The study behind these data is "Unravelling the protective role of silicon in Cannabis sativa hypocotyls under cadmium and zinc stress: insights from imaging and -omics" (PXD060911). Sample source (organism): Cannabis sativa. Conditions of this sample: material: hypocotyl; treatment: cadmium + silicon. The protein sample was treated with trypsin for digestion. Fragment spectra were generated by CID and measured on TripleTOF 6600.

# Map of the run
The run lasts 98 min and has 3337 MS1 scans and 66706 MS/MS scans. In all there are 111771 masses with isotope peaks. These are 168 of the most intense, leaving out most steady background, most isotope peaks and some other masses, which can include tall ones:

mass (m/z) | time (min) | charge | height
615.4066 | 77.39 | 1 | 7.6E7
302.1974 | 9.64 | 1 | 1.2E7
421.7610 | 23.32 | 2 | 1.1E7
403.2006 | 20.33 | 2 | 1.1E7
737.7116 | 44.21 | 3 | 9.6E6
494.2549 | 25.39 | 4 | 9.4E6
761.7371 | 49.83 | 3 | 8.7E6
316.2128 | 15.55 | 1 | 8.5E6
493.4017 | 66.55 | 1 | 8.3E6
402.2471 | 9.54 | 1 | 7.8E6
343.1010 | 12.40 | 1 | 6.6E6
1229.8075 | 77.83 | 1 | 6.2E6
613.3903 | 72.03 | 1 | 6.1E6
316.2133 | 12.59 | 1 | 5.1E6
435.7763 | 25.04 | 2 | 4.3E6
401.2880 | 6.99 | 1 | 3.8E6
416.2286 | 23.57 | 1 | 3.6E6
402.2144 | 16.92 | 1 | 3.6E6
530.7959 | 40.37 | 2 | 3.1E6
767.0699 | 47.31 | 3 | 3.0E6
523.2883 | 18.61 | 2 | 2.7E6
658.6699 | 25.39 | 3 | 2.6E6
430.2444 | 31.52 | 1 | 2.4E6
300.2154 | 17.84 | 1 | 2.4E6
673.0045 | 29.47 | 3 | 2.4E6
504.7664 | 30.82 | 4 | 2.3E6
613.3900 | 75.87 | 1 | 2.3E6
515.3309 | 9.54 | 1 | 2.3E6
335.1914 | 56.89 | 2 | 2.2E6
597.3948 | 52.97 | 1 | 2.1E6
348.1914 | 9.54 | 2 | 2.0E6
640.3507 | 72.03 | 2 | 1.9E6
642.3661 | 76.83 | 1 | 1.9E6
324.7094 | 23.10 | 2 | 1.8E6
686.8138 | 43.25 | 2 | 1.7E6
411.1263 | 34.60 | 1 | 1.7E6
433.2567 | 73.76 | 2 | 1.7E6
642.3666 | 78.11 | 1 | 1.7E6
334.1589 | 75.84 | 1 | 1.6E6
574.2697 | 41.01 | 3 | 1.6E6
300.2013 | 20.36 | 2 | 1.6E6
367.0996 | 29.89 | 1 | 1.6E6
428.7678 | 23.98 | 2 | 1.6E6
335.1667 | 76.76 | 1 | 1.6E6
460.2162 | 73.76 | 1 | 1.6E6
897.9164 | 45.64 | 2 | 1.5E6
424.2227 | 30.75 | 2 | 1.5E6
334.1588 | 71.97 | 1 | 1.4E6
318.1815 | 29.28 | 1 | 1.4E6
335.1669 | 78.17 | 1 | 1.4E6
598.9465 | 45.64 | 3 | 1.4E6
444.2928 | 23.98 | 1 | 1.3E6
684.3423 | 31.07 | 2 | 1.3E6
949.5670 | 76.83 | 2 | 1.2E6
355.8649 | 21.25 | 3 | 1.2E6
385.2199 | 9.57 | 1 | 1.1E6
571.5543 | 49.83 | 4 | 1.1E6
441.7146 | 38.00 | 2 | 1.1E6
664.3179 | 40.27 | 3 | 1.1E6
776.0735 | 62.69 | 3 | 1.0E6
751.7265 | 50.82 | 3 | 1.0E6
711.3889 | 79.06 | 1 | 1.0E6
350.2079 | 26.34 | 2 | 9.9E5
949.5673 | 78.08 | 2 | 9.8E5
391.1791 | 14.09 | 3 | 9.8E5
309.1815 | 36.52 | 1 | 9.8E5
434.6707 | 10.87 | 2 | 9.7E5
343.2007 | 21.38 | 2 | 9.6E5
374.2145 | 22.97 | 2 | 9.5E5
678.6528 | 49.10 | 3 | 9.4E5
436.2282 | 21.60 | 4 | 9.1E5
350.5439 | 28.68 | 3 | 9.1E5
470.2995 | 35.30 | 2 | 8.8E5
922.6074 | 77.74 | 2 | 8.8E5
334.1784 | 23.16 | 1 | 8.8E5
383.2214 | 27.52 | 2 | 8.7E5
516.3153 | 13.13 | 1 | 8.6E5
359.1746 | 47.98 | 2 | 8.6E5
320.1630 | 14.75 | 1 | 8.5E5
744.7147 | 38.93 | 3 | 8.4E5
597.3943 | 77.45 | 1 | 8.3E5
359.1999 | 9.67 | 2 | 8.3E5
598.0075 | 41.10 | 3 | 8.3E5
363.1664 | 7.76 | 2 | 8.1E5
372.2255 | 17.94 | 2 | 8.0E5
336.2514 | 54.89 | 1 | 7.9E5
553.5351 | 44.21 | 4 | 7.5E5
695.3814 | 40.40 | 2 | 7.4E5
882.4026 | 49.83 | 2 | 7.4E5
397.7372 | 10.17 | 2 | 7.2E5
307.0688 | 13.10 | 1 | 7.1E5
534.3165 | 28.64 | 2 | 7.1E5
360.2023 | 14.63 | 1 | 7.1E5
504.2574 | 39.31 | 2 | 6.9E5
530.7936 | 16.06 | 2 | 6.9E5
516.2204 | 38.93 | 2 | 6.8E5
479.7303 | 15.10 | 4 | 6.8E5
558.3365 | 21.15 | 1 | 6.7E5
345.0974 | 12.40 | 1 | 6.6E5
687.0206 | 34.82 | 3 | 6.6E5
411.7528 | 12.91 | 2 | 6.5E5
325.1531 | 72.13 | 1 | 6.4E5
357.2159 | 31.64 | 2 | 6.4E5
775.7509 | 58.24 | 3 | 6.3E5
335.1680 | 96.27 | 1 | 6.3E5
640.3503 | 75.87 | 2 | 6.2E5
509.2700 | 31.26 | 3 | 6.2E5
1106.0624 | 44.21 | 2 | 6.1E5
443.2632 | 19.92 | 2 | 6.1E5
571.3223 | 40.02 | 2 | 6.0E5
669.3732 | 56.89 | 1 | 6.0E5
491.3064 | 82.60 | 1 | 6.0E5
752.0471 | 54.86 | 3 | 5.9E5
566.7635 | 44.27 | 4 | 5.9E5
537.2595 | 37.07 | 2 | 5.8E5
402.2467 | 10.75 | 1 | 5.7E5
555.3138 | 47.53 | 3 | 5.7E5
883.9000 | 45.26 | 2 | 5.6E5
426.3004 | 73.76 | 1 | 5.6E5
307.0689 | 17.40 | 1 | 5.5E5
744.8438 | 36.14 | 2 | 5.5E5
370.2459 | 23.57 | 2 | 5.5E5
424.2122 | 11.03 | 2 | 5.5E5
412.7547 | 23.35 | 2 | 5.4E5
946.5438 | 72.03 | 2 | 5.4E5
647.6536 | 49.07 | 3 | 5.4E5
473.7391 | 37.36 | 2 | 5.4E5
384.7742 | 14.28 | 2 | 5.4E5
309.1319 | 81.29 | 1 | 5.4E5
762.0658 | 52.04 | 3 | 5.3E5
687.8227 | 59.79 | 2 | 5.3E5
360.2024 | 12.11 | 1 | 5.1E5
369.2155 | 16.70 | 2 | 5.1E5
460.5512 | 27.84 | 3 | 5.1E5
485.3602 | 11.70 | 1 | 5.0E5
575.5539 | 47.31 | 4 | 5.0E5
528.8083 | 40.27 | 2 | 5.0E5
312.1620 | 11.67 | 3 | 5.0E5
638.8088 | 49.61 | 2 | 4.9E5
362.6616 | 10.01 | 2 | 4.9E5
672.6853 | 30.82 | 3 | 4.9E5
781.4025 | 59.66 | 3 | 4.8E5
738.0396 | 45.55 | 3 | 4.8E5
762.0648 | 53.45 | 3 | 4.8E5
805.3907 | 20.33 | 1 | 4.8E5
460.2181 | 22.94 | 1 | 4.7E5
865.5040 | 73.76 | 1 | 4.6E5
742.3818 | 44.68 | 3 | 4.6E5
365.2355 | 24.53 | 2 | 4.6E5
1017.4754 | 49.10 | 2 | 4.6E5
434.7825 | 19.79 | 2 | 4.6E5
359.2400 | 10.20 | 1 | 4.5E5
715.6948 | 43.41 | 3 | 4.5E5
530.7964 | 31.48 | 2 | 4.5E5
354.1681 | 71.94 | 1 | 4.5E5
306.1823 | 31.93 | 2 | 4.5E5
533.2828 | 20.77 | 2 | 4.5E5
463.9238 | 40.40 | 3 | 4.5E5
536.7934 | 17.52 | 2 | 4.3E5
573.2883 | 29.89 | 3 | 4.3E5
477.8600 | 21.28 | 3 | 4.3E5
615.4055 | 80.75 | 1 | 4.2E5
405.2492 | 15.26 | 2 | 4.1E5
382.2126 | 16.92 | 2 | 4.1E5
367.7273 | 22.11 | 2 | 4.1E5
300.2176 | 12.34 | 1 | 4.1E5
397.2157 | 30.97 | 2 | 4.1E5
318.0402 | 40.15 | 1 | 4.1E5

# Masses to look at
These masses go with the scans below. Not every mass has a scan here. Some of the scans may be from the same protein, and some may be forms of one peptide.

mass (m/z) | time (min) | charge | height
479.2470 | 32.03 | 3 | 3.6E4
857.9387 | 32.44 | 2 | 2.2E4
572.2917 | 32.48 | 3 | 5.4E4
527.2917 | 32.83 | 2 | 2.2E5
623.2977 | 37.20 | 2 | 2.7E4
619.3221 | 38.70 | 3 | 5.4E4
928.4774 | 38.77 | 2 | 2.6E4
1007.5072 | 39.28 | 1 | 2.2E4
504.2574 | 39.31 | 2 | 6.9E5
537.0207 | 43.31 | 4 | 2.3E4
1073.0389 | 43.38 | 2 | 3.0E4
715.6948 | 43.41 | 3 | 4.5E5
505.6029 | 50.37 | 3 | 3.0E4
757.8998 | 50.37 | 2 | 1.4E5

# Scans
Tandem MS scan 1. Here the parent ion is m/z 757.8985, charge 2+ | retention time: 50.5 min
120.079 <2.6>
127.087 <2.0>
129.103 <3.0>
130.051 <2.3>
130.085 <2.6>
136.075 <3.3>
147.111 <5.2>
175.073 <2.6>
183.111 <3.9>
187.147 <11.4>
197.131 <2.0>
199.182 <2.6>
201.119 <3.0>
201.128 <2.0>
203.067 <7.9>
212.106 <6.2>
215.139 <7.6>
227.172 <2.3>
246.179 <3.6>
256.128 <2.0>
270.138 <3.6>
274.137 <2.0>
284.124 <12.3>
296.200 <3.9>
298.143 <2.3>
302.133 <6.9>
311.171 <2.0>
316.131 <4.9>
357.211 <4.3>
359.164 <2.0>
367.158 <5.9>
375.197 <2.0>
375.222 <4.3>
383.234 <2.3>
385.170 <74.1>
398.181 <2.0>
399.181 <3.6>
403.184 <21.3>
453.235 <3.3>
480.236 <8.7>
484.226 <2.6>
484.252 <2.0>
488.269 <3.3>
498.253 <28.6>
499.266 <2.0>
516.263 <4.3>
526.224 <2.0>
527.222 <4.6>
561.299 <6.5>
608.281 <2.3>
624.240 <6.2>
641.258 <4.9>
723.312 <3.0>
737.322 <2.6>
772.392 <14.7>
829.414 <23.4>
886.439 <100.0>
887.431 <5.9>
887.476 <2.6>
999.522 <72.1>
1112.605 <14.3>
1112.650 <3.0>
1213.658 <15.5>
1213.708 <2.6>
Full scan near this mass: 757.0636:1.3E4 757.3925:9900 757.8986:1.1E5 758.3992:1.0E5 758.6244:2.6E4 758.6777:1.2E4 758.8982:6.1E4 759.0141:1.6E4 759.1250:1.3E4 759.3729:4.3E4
Assigned peaks:
- y1, 147.111
- y2, 246.179
- y3, 375.222
- y4, 561.299
- y6, 772.392
- y7, 829.414
- y8, 886.439
- y9, 999.522
- y10, 1112.605
- y11, 1213.658
- b2, 203.067
- b3, 302.133
- b4, 403.184
- b5, 516.263
- y1-H2O, 129.103
- y1-NH3, 130.085
- y3-H2O, 357.211
- b3-H2O, 284.124
- b4-H2O, 385.170
- b5-H2O, 498.253
- a2, 175.073
- a3, 274.137
- a5, 488.269
- internal TI, 215.139
- internal IL, 227.172
- internal PNW, 398.181
- internal PNWE, 527.222
Matches:
* DSVTILGGPNWEVK [99%]
Source protein: Peroxidase (A0A803NSN1)

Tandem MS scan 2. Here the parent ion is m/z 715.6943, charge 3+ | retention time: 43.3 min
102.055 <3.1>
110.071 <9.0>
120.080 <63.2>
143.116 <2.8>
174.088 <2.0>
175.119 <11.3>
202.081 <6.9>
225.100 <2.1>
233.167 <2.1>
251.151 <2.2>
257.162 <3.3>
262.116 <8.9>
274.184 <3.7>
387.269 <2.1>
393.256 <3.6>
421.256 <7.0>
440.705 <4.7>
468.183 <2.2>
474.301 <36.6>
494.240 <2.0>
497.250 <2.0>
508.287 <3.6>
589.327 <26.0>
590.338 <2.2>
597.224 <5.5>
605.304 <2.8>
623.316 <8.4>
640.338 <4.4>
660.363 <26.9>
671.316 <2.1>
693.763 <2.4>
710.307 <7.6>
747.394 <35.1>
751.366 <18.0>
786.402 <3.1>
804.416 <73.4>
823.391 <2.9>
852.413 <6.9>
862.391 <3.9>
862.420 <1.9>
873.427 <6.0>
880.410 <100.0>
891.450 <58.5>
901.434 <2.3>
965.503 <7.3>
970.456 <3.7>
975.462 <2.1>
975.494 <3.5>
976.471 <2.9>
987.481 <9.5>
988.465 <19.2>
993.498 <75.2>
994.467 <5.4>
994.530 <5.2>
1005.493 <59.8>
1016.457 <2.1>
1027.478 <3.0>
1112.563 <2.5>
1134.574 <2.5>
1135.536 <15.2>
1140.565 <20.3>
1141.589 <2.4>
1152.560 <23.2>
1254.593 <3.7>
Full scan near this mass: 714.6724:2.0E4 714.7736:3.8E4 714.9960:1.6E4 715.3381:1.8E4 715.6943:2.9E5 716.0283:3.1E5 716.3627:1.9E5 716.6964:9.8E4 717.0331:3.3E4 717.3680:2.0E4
Assigned peaks:
- y1, 175.119
- y2, 274.184
- y3, 387.269
- y4, 474.301
- y5, 589.327
- y6, 660.363
- y7, 747.394
- y8, 804.416
- y9, 891.450
- y10, 1005.493
- y11, 1152.560
- b4, 421.256
- b5, 508.287
- b6, 623.316
- b7, 751.366
- b8, 880.410
- b8^2+, 440.705
- b9, 993.498
- b9^2+, 497.250
- b10, 1140.565
- b11, 1254.593
- b12^2+, 671.316
- y2-NH3, 257.162
- y8-H2O, 786.402
- y9-H2O, 873.427
- y10-H2O, 987.481
- y10-NH3, 988.465
- y10-H2O^2+, 494.240
- y11-NH3, 1135.536
- b6-H2O, 605.304
- b8-H2O, 862.391
- b9-H2O, 975.494
- b9-NH3, 976.471
- a2, 143.116
- a4, 393.256
- a8, 852.413
- a9, 965.503
- a10, 1112.563
- internal NS-CO, 174.088
- internal NS, 202.081
- internal LH, 251.151
- internal FN, 262.116
- internal HSDQ, 468.183
- imm. E, 102.055
- imm. H, 110.071
- imm. F, 120.080
Matches:
* GLLHSDQELFNSGSADSIVR [99%]
Source protein: Peroxidase (A0A803NSN1)

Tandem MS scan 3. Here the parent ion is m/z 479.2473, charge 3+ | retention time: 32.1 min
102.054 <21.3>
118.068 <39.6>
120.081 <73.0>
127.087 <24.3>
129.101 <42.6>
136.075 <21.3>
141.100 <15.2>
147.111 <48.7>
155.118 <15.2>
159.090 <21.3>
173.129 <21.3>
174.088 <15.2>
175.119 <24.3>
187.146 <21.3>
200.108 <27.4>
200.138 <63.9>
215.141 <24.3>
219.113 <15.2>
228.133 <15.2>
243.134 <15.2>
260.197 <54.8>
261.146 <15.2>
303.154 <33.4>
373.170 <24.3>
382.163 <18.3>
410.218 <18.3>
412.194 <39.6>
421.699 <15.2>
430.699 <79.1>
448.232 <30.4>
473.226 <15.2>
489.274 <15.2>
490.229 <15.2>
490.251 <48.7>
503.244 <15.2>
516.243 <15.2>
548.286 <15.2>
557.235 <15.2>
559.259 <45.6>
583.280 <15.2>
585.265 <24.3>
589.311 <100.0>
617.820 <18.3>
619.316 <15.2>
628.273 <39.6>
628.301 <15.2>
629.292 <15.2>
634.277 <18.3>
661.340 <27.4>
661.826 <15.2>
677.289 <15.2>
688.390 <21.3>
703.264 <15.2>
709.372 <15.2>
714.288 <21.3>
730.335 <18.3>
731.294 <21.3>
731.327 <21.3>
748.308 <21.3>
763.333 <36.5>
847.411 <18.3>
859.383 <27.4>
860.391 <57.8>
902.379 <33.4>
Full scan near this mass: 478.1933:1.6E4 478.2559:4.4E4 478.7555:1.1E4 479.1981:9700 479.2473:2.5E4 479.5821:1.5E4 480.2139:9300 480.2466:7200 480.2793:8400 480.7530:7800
Assigned peaks:
- y1, 147.111
- y2, 260.197
- y4, 490.251
- y5, 589.311
- y6, 688.390
- y11^2+, 617.820
- y12^2+, 661.340
- b8, 847.411
- y1-H2O, 129.101
- y4-NH3, 473.226
- b4-NH3, 412.194
- b7-H2O, 730.335
- a2, 174.088
- imm. F, 120.081
Matches:
* NSARGFDVVDDIK [99%]
Source protein: Peroxidase (A0A803NSN1)

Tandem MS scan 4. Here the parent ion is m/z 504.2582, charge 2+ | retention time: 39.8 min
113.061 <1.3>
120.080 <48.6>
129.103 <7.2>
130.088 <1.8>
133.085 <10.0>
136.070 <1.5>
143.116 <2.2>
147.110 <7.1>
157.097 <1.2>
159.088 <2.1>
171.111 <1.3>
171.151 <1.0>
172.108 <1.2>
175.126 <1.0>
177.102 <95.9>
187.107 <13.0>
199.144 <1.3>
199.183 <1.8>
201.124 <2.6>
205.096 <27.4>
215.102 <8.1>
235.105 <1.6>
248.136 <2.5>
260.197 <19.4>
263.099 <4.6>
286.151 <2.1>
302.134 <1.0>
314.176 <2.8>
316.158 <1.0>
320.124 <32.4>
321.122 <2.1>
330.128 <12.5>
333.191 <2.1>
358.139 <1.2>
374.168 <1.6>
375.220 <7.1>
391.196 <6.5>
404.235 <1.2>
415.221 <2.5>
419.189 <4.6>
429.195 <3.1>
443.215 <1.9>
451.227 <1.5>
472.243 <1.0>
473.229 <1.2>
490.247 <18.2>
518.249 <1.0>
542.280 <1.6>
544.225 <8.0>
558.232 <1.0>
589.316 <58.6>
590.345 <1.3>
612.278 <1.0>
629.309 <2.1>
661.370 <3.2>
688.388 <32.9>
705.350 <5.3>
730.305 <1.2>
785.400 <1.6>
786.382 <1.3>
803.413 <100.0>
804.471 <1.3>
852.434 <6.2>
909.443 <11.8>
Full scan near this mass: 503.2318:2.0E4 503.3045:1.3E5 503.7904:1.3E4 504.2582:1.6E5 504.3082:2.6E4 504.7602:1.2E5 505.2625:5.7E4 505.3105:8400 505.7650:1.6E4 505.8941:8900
Against scan 3, the neutral mass is about 428.22 Da lighter. The peaks in common include scan 3's y1, y2, y4, y5 and y6. Shifted by that mass: scan 3's b8 to 419.189 (b4 here).
Assigned peaks:
- y1, 147.110
- y2, 260.197
- y3, 375.220
- y4, 490.247
- y5, 589.316
- y6, 688.388
- y7, 803.413
- b2, 205.096
- b3, 320.124
- b4, 419.189
- y1-H2O, 129.103
- y1-NH3, 130.088
- y4-H2O, 472.243
- y4-NH3, 473.229
- y7-H2O, 785.400
- y7-NH3, 786.382
- b7-H2O, 730.305
- a2, 177.102
- a4, 391.196
- internal DV-CO, 187.107
- internal VV, 199.144
- internal DV, 215.102
- internal FD-CO, 235.105
- internal FD, 263.099
- internal VDD, 330.128
- internal DVVD, 429.195
- internal VDDI, 443.215
- imm. F, 120.080
Matches:
* GFDVVDDIK [99%]
Source protein: Peroxidase (A0A803NSN1)

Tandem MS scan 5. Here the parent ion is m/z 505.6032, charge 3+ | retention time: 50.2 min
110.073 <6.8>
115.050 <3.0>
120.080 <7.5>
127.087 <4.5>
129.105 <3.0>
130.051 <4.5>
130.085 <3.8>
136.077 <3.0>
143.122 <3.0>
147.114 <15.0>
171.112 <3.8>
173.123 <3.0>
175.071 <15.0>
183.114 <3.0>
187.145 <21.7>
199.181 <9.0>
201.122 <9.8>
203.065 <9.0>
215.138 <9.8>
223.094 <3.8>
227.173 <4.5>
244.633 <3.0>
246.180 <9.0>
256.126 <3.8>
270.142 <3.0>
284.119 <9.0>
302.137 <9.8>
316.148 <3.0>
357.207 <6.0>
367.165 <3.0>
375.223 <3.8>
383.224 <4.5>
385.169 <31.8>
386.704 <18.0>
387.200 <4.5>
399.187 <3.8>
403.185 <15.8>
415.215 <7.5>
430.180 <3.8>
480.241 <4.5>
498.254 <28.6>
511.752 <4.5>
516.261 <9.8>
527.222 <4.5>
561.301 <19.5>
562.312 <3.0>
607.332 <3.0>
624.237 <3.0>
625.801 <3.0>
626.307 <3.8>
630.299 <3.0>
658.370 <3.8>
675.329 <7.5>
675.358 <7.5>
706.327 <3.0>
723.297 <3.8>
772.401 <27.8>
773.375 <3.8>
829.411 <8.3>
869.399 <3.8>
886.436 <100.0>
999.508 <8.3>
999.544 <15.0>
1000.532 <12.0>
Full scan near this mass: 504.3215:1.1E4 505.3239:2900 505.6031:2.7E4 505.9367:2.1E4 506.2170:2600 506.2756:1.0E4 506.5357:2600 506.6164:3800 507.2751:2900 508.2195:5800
The same neutral mass as scan 1, at another charge and at about the same time. Recurring here: that scan's y1, y2, y3, y4, y6, y7, y8 and y9.
Assigned peaks:
- y1, 147.114
- y2, 246.180
- y3, 375.223
- y4, 561.301
- y5, 675.358
- y6, 772.401
- y6^2+, 386.704
- y7, 829.411
- y7^2+, 415.215
- y8, 886.436
- y9, 999.508
- y11^2+, 607.332
- b2, 203.065
- b3, 302.137
- b4, 403.185
- b5, 516.261
- y1-NH3, 130.085
- y3-H2O, 357.207
- y8-NH3, 869.399
- b3-H2O, 284.119
- b4-H2O, 385.169
- b5-H2O, 498.254
- a2, 175.071
- internal GG, 115.050
- internal LG, 171.112
- internal VT-H2O, 183.114
- internal TI-CO, 187.145
- internal VT, 201.122
- internal TI, 215.138
- internal PNWE, 527.222
Matches:
* DSVTILGGPNWEVK [99%]
Source protein: Peroxidase (A0A803NSN1)

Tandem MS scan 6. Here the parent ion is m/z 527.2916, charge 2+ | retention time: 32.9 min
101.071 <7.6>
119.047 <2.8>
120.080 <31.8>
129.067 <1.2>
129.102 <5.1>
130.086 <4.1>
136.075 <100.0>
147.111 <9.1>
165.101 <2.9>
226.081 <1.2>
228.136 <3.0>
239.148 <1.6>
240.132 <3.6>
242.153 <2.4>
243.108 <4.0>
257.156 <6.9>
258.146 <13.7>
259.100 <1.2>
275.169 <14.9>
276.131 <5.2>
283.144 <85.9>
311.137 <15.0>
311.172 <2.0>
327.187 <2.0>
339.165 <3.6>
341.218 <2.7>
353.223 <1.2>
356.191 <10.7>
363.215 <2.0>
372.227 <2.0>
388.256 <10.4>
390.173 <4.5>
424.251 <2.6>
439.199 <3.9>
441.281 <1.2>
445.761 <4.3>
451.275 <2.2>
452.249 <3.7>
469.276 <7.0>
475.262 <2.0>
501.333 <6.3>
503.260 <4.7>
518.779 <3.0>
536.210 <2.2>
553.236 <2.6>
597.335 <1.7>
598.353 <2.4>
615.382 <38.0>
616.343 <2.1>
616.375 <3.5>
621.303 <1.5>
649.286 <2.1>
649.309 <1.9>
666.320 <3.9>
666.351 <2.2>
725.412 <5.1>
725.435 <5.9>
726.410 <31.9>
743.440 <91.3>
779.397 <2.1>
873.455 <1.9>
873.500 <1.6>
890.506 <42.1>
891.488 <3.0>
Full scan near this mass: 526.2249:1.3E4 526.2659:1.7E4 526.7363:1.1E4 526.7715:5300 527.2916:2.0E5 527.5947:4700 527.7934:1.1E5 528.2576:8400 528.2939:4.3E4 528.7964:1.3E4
Assigned peaks:
- y1, 147.111
- y2, 275.169
- y3, 388.256
- y4, 501.333
- y5, 615.382
- y6, 743.440
- y6^2+, 372.227
- y7, 890.506
- y7^2+, 445.761
- b2, 311.137
- b3, 439.199
- b4, 553.236
- b5, 666.320
- b6, 779.397
- y1-H2O, 129.102
- y1-NH3, 130.086
- y2-NH3, 258.146
- y5-NH3, 598.353
- y6-NH3, 726.410
- y7-NH3, 873.500
- b4-NH3, 536.210
- b5-NH3, 649.309
- a2, 283.144
- p-NH3^2+, 518.779
- internal QN, 243.108
- internal FQ, 276.131
- internal NLI, 341.218
- internal QNL, 356.191
- internal FQN, 390.173
- internal QNLI, 469.276
- internal FQNL, 503.260
- imm. Q, 101.071
- imm. F, 120.080
- imm. Y, 136.075
Matches:
* YFQNLIQK [99%]
Source protein: Peroxidase (A0A803NSN1)

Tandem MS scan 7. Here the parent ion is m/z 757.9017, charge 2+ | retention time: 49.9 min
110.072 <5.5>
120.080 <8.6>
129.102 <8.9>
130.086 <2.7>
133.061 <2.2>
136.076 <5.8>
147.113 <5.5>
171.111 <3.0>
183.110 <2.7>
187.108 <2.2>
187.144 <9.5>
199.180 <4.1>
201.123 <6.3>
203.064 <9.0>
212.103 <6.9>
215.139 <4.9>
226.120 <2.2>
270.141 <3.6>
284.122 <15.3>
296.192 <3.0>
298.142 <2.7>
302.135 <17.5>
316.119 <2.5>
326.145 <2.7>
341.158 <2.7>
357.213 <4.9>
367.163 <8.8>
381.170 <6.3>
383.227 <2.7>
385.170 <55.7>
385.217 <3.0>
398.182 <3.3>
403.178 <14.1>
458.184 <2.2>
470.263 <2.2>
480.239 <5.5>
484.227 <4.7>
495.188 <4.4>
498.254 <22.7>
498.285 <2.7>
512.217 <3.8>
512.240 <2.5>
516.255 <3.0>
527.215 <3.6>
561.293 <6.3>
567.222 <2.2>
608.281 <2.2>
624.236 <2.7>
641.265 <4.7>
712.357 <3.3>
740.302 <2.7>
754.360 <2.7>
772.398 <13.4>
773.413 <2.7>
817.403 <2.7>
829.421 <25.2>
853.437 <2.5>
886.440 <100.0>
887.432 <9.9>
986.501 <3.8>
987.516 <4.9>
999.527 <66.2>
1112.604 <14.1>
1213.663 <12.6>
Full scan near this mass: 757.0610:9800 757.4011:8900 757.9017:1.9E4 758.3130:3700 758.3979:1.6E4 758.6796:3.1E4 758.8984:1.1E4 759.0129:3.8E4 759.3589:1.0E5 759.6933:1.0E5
Same neutral mass as scan 5, in a different charge state and at about the same time. Shared peaks include scan 5's b2, b3, b4, y1, y6, y7, y8 and y9.
Assigned peaks:
- y1, 147.113
- y6, 772.398
- y7, 829.421
- y8, 886.440
- y9, 999.527
- y10, 1112.604
- y11, 1213.663
- b2, 203.064
- b3, 302.135
- b4, 403.178
- y1-H2O, 129.102
- y1-NH3, 130.086
- y3-H2O, 357.213
- b3-H2O, 284.122
- b4-H2O, 385.170
- b5-H2O, 498.254
- internal LG, 171.111
- internal SV, 187.108
- internal TI-CO, 187.144
- internal VT, 201.123
- internal PN, 212.103
- internal TI, 215.139
- internal GGPN, 326.145
- internal PNW, 398.182
Matches:
* DSVTILGGPNWEVK [99%]
Source protein: Peroxidase (A0A803NSN1)

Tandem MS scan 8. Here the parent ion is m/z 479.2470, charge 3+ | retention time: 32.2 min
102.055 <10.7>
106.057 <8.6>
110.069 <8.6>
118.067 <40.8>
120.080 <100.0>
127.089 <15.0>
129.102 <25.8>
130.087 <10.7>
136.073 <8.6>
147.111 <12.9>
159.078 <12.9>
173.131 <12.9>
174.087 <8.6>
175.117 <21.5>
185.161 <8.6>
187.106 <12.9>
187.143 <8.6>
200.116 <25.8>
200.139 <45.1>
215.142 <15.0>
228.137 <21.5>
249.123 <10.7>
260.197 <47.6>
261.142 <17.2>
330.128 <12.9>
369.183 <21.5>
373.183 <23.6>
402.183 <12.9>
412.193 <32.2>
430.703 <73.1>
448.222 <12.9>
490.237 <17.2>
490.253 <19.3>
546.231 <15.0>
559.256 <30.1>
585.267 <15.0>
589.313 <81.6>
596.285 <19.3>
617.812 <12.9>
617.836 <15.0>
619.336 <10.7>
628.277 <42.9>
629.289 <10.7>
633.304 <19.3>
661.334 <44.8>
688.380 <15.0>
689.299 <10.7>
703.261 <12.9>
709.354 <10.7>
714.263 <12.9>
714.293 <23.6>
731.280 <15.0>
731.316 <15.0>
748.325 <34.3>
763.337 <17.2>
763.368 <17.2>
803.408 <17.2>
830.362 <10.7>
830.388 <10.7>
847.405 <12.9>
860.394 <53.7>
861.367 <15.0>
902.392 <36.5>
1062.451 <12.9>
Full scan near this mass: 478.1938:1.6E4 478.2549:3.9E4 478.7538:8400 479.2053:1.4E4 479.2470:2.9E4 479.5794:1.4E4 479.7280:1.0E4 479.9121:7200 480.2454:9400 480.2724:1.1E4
Same precursor as scan 3 and at about the same time. Shared peaks include that scan's b8, y1, y2, y4, y5, y6, y11^2+ and y12^2+.
Assigned peaks:
- y1, 147.111
- y2, 260.197
- y4, 490.253
- y5, 589.313
- y6, 688.380
- y7, 803.408
- y11^2+, 617.812
- y12^2+, 661.334
- b6, 633.304
- b7, 748.325
- b8, 847.405
- y1-H2O, 129.102
- y1-NH3, 130.087
- b4-NH3, 412.193
- b7-NH3, 731.316
- b8-NH3, 830.362
- a2, 174.087
- internal VDD, 330.128
- imm. F, 120.080
Matches:
* NSARGFDVVDDIK [99%]
Source protein: Peroxidase (A0A803NSN1)

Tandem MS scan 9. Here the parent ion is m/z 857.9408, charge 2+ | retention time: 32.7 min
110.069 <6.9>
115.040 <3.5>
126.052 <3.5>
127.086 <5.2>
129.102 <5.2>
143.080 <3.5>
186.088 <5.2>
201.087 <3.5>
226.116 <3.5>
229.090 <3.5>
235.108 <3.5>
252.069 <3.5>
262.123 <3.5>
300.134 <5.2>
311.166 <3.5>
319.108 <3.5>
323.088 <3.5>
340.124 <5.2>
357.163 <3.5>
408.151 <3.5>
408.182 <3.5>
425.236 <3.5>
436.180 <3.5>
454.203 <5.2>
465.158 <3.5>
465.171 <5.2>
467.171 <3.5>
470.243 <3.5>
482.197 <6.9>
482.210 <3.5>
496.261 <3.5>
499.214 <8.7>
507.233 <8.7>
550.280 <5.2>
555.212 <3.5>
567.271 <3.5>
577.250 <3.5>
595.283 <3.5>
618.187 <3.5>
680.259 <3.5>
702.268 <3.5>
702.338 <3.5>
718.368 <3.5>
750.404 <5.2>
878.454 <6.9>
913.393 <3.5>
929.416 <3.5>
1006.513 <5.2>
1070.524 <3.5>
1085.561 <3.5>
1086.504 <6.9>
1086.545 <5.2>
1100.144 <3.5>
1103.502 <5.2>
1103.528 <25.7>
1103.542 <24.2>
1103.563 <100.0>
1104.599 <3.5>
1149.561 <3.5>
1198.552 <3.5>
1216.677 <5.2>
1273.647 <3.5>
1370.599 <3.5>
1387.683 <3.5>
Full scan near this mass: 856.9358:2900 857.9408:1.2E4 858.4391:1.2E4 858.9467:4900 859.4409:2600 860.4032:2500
Assigned peaks:
- y6, 750.404
- y7, 878.454
- y8, 1006.513
- y9, 1103.563
- y11, 1273.647
- y12, 1387.683
- b2, 143.080
- y9-H2O, 1085.561
- y9-NH3, 1086.545
- b6-NH3, 482.197
- b7-NH3, 595.283
- internal ANN, 300.134
Matches:
* AAANNGIPQQSFNLNR [90%]
Source protein: Peroxidase (A0A803NSN1)

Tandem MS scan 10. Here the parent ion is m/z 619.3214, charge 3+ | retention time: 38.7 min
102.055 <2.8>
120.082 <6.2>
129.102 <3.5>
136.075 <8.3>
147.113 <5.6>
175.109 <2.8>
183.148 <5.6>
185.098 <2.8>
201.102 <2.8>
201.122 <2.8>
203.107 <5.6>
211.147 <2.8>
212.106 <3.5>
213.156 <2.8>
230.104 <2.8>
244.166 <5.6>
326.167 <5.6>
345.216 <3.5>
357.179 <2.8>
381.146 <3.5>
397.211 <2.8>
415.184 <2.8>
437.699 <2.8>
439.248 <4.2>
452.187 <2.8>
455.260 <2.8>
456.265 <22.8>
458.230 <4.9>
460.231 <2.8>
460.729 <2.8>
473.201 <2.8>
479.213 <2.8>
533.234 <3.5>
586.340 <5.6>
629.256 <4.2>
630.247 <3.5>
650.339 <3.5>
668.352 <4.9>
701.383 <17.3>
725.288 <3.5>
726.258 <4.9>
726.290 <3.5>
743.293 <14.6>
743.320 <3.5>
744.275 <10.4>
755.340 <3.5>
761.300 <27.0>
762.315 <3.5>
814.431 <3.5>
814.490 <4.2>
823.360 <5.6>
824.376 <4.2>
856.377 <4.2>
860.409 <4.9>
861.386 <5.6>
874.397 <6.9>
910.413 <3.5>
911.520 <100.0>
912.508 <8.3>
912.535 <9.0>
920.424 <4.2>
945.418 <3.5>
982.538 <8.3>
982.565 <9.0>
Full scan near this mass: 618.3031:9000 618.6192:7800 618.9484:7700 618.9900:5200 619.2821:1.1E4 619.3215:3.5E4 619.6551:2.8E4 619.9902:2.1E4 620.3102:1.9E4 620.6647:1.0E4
Assigned peaks:
- y1, 147.113
- y2, 244.166
- y3, 345.216
- y6, 701.383
- y8, 911.520
- y8^2+, 456.265
- y9, 982.565
- b8, 761.300
- b9, 874.397
- b10, 945.418
- y1-H2O, 129.102
- y4-H2O, 455.260
- b7-H2O, 629.256
- b7-NH3, 630.247
- b8-H2O, 743.293
- b8-NH3, 744.275
- b9-H2O, 856.377
- a2, 175.109
- internal DLQ, 357.179
- internal APLD, 397.211
Matches:
* TTGTGDNNLAPLDLQTPK [90%]
Source protein: Peroxidase (A0A803NSN1)

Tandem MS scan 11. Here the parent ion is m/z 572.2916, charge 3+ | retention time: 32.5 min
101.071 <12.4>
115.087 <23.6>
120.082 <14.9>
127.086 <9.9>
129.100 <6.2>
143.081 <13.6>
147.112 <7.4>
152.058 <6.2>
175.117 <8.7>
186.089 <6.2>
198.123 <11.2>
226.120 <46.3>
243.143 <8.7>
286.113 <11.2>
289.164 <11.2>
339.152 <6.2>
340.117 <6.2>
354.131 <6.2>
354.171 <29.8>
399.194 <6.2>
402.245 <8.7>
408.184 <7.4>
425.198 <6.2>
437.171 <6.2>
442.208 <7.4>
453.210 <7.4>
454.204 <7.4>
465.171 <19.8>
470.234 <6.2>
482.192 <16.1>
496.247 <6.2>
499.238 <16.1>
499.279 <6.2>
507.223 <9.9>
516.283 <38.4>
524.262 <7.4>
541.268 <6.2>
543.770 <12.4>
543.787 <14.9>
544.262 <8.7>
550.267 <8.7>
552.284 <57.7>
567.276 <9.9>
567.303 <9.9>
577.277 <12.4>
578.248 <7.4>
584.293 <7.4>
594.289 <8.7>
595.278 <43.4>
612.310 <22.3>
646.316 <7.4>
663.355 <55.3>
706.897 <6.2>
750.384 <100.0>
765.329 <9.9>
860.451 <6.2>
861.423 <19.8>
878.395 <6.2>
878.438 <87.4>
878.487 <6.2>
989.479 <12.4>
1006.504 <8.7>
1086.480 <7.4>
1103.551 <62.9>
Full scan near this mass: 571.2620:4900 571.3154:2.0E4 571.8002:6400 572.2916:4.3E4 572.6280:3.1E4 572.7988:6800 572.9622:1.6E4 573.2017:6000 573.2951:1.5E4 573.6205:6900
Same neutral mass as scan 9, at another charge and at about the same time. The peaks in common include that scan's b2, y7, y8 and y9.
Assigned peaks:
- y1, 175.117
- y2, 289.164
- y3, 402.245
- y4, 516.283
- y5, 663.355
- y6, 750.384
- y7, 878.438
- y8, 1006.504
- y9, 1103.551
- y9^2+, 552.284
- b2, 143.081
- b5, 442.208
- b7, 612.310
- y7-H2O, 860.451
- y7-NH3, 861.423
- y8-NH3, 989.479
- y9-NH3^2+, 543.770
- b6-NH3, 482.192
- b7-H2O, 594.289
- b7-NH3, 595.278
- a2, 115.087
- internal PQ-CO, 198.123
- internal PQ, 226.120
- internal NNG, 286.113
- imm. Q, 101.071
- imm. F, 120.082
Matches:
* AAANNGIPQQSFNLNR [99%]
Source protein: Peroxidase (A0A803NSN1)

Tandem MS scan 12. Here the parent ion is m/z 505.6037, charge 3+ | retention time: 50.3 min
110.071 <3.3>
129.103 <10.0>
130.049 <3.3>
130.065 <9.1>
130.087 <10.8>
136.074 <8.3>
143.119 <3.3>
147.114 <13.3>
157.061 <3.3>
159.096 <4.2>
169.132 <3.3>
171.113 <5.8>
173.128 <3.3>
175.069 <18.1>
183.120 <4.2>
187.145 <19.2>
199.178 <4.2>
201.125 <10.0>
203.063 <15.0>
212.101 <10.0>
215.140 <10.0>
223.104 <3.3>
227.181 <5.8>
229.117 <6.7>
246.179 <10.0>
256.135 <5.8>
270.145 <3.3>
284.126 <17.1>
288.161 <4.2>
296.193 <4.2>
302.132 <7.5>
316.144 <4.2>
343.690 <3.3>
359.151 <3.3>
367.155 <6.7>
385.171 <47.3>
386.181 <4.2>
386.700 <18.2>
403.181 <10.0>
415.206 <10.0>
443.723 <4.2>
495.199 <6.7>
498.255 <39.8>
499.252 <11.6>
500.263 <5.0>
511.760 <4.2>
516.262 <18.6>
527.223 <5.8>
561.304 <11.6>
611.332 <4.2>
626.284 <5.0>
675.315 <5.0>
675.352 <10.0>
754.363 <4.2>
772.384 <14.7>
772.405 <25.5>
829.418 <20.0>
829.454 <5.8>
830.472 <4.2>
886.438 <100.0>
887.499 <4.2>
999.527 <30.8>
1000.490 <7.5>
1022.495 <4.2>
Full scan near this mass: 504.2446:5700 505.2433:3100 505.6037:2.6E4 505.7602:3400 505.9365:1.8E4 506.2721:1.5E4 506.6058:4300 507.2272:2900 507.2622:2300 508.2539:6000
Same neutral mass as scan 7, at another charge and at about the same time. The peaks in common include scan 7's b2, b3, b4, y1, y6, y7, y8 and y9.
Assigned peaks:
- y1, 147.114
- y2, 246.179
- y4, 561.304
- y5, 675.352
- y6, 772.405
- y6^2+, 386.700
- y7, 829.418
- y7^2+, 415.206
- y8, 886.438
- y8^2+, 443.723
- y9, 999.527
- y9^2+, 500.263
- b2, 203.063
- b3, 302.132
- b4, 403.181
- b5, 516.262
- y1-H2O, 129.103
- y1-NH3, 130.087
- b3-H2O, 284.126
- b4-H2O, 385.171
- b5-H2O, 498.255
- b6-H2O, 611.332
- a2, 175.069
- internal LG-CO, 143.119
- internal LG, 171.113
- internal PN, 212.101
- internal EV, 229.117
- internal PNWE, 527.223
Matches:
* DSVTILGGPNWEVK [99%]
Source protein: Peroxidase (A0A803NSN1)

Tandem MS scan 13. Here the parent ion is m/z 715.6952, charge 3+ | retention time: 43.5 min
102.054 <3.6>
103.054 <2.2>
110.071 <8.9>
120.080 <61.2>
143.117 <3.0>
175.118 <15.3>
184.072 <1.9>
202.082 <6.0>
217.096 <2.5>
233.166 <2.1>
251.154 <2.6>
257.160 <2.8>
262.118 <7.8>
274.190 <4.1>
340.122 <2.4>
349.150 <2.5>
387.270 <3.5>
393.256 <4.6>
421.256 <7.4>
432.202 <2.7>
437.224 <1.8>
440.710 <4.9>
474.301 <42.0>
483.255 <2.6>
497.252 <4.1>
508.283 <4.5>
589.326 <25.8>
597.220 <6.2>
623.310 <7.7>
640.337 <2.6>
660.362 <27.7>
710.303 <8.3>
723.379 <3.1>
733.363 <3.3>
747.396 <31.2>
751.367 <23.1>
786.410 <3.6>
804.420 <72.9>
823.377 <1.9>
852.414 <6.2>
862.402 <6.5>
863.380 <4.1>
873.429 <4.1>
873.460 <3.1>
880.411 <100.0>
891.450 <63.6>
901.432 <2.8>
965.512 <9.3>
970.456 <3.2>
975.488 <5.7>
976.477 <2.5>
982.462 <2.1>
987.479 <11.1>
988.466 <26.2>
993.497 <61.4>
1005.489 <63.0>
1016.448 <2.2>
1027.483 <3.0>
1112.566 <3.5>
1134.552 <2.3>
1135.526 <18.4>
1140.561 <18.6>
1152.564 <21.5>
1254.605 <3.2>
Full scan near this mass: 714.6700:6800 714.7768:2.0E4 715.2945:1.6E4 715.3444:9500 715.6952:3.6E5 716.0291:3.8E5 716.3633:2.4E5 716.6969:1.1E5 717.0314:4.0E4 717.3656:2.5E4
The same precursor as scan 2 and at about the same time. The peaks in common include scan 2's y4, y5, y6, y7, y8, y9, y10 and y11.
Assigned peaks:
- y1, 175.118
- y2, 274.190
- y3, 387.270
- y4, 474.301
- y5, 589.326
- y6, 660.362
- y7, 747.396
- y8, 804.420
- y9, 891.450
- y10, 1005.489
- y11, 1152.564
- b4, 421.256
- b5, 508.283
- b6, 623.310
- b7, 751.367
- b8, 880.411
- b8^2+, 440.710
- b9, 993.497
- b9^2+, 497.252
- b10, 1140.561
- b11, 1254.605
- y2-NH3, 257.160
- y8-H2O, 786.410
- y9-H2O, 873.429
- y9-H2O^2+, 437.224
- y10-H2O, 987.479
- y10-NH3, 988.466
- y11-H2O, 1134.552
- y11-NH3, 1135.526
- b7-H2O, 733.363
- b8-H2O, 862.402
- b8-NH3, 863.380
- b8-NH3^2+, 432.202
- b9-H2O, 975.488
- b9-NH3, 976.477
- a2, 143.117
- a4, 393.256
- a7, 723.379
- a8, 852.414
- a10, 1112.566
- internal NS-H2O, 184.072
- internal NS, 202.082
- internal FN, 262.118
- internal HSD, 340.122
- internal FNS, 349.150
- imm. E, 102.054
- imm. H, 110.071
- imm. F, 120.080
Matches:
* GLLHSDQELFNSGSADSIVR [99%]
Source protein: Peroxidase (A0A803NSN1)

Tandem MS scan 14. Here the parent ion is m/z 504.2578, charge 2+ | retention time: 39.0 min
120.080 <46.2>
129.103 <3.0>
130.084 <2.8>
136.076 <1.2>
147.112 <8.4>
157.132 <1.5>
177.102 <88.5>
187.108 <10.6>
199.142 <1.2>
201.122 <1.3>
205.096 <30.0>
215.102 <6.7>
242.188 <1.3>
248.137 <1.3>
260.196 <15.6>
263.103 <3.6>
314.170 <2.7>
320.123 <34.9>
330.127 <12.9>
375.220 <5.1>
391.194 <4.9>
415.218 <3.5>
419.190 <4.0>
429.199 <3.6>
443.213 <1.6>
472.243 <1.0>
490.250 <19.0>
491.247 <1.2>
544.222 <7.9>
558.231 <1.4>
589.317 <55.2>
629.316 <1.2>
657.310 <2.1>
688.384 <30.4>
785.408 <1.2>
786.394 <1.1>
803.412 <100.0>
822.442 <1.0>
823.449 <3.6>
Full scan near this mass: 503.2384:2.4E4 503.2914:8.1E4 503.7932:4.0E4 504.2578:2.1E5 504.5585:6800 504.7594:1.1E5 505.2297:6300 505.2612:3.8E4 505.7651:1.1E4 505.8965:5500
The same precursor as scan 4. Shared peaks include that scan's b4, y1, y2, y3, y4, y5, y6 and y7.
Assigned peaks:
- y1, 147.112
- y2, 260.196
- y3, 375.220
- y4, 490.250
- y5, 589.317
- y6, 688.384
- y7, 803.412
- b2, 205.096
- b3, 320.123
- b4, 419.190
- y1-H2O, 129.103
- y1-NH3, 130.084
- y2-H2O, 242.188
- y4-H2O, 472.243
- y7-H2O, 785.408
- a2, 177.102
- a4, 391.194
- internal DV-CO, 187.108
- internal VV, 199.142
- internal DV, 215.102
- internal FD, 263.103
- internal DVV, 314.170
- internal VDD, 330.127
- internal DVVD, 429.199
- internal VDDI, 443.213
- imm. F, 120.080
Matches:
* GFDVVDDIK [99%]
Source protein: Peroxidase (A0A803NSN1)

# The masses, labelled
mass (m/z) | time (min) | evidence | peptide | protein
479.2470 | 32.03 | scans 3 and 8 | NSARGFDVVDDIK | Peroxidase (A0A803NSN1)
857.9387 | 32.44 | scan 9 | AAANNGIPQQSFNLNR | Peroxidase (A0A803NSN1)
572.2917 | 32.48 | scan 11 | AAANNGIPQQSFNLNR | Peroxidase (A0A803NSN1)
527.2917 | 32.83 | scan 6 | YFQNLIQK | Peroxidase (A0A803NSN1)
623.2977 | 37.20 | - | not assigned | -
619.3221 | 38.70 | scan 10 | TTGTGDNNLAPLDLQTPK | Peroxidase (A0A803NSN1)
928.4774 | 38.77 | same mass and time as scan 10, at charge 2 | TTGTGDNNLAPLDLQTPK | Peroxidase (A0A803NSN1)
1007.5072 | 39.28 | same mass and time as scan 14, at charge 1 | GFDVVDDIK | Peroxidase (A0A803NSN1)
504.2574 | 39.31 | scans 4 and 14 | GFDVVDDIK | Peroxidase (A0A803NSN1)
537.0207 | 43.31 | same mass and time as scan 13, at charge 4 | GLLHSDQELFNSGSADSIVR | Peroxidase (A0A803NSN1)
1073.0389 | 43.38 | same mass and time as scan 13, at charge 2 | GLLHSDQELFNSGSADSIVR | Peroxidase (A0A803NSN1)
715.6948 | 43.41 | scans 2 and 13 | GLLHSDQELFNSGSADSIVR | Peroxidase (A0A803NSN1)
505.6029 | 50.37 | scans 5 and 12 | DSVTILGGPNWEVK | Peroxidase (A0A803NSN1)
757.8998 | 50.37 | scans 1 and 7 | DSVTILGGPNWEVK | Peroxidase (A0A803NSN1)

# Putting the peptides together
- Scans 1, 2, 3, 4, 5, 6, 7, 8, 9, 10, 11, 12, 13 and 14: 7 peptides of Peroxidase (A0A803NSN1). These scans cover residues 91-103, 126-139, 151-166, 223-240, 246-253 and 255-274 of its 315 residues.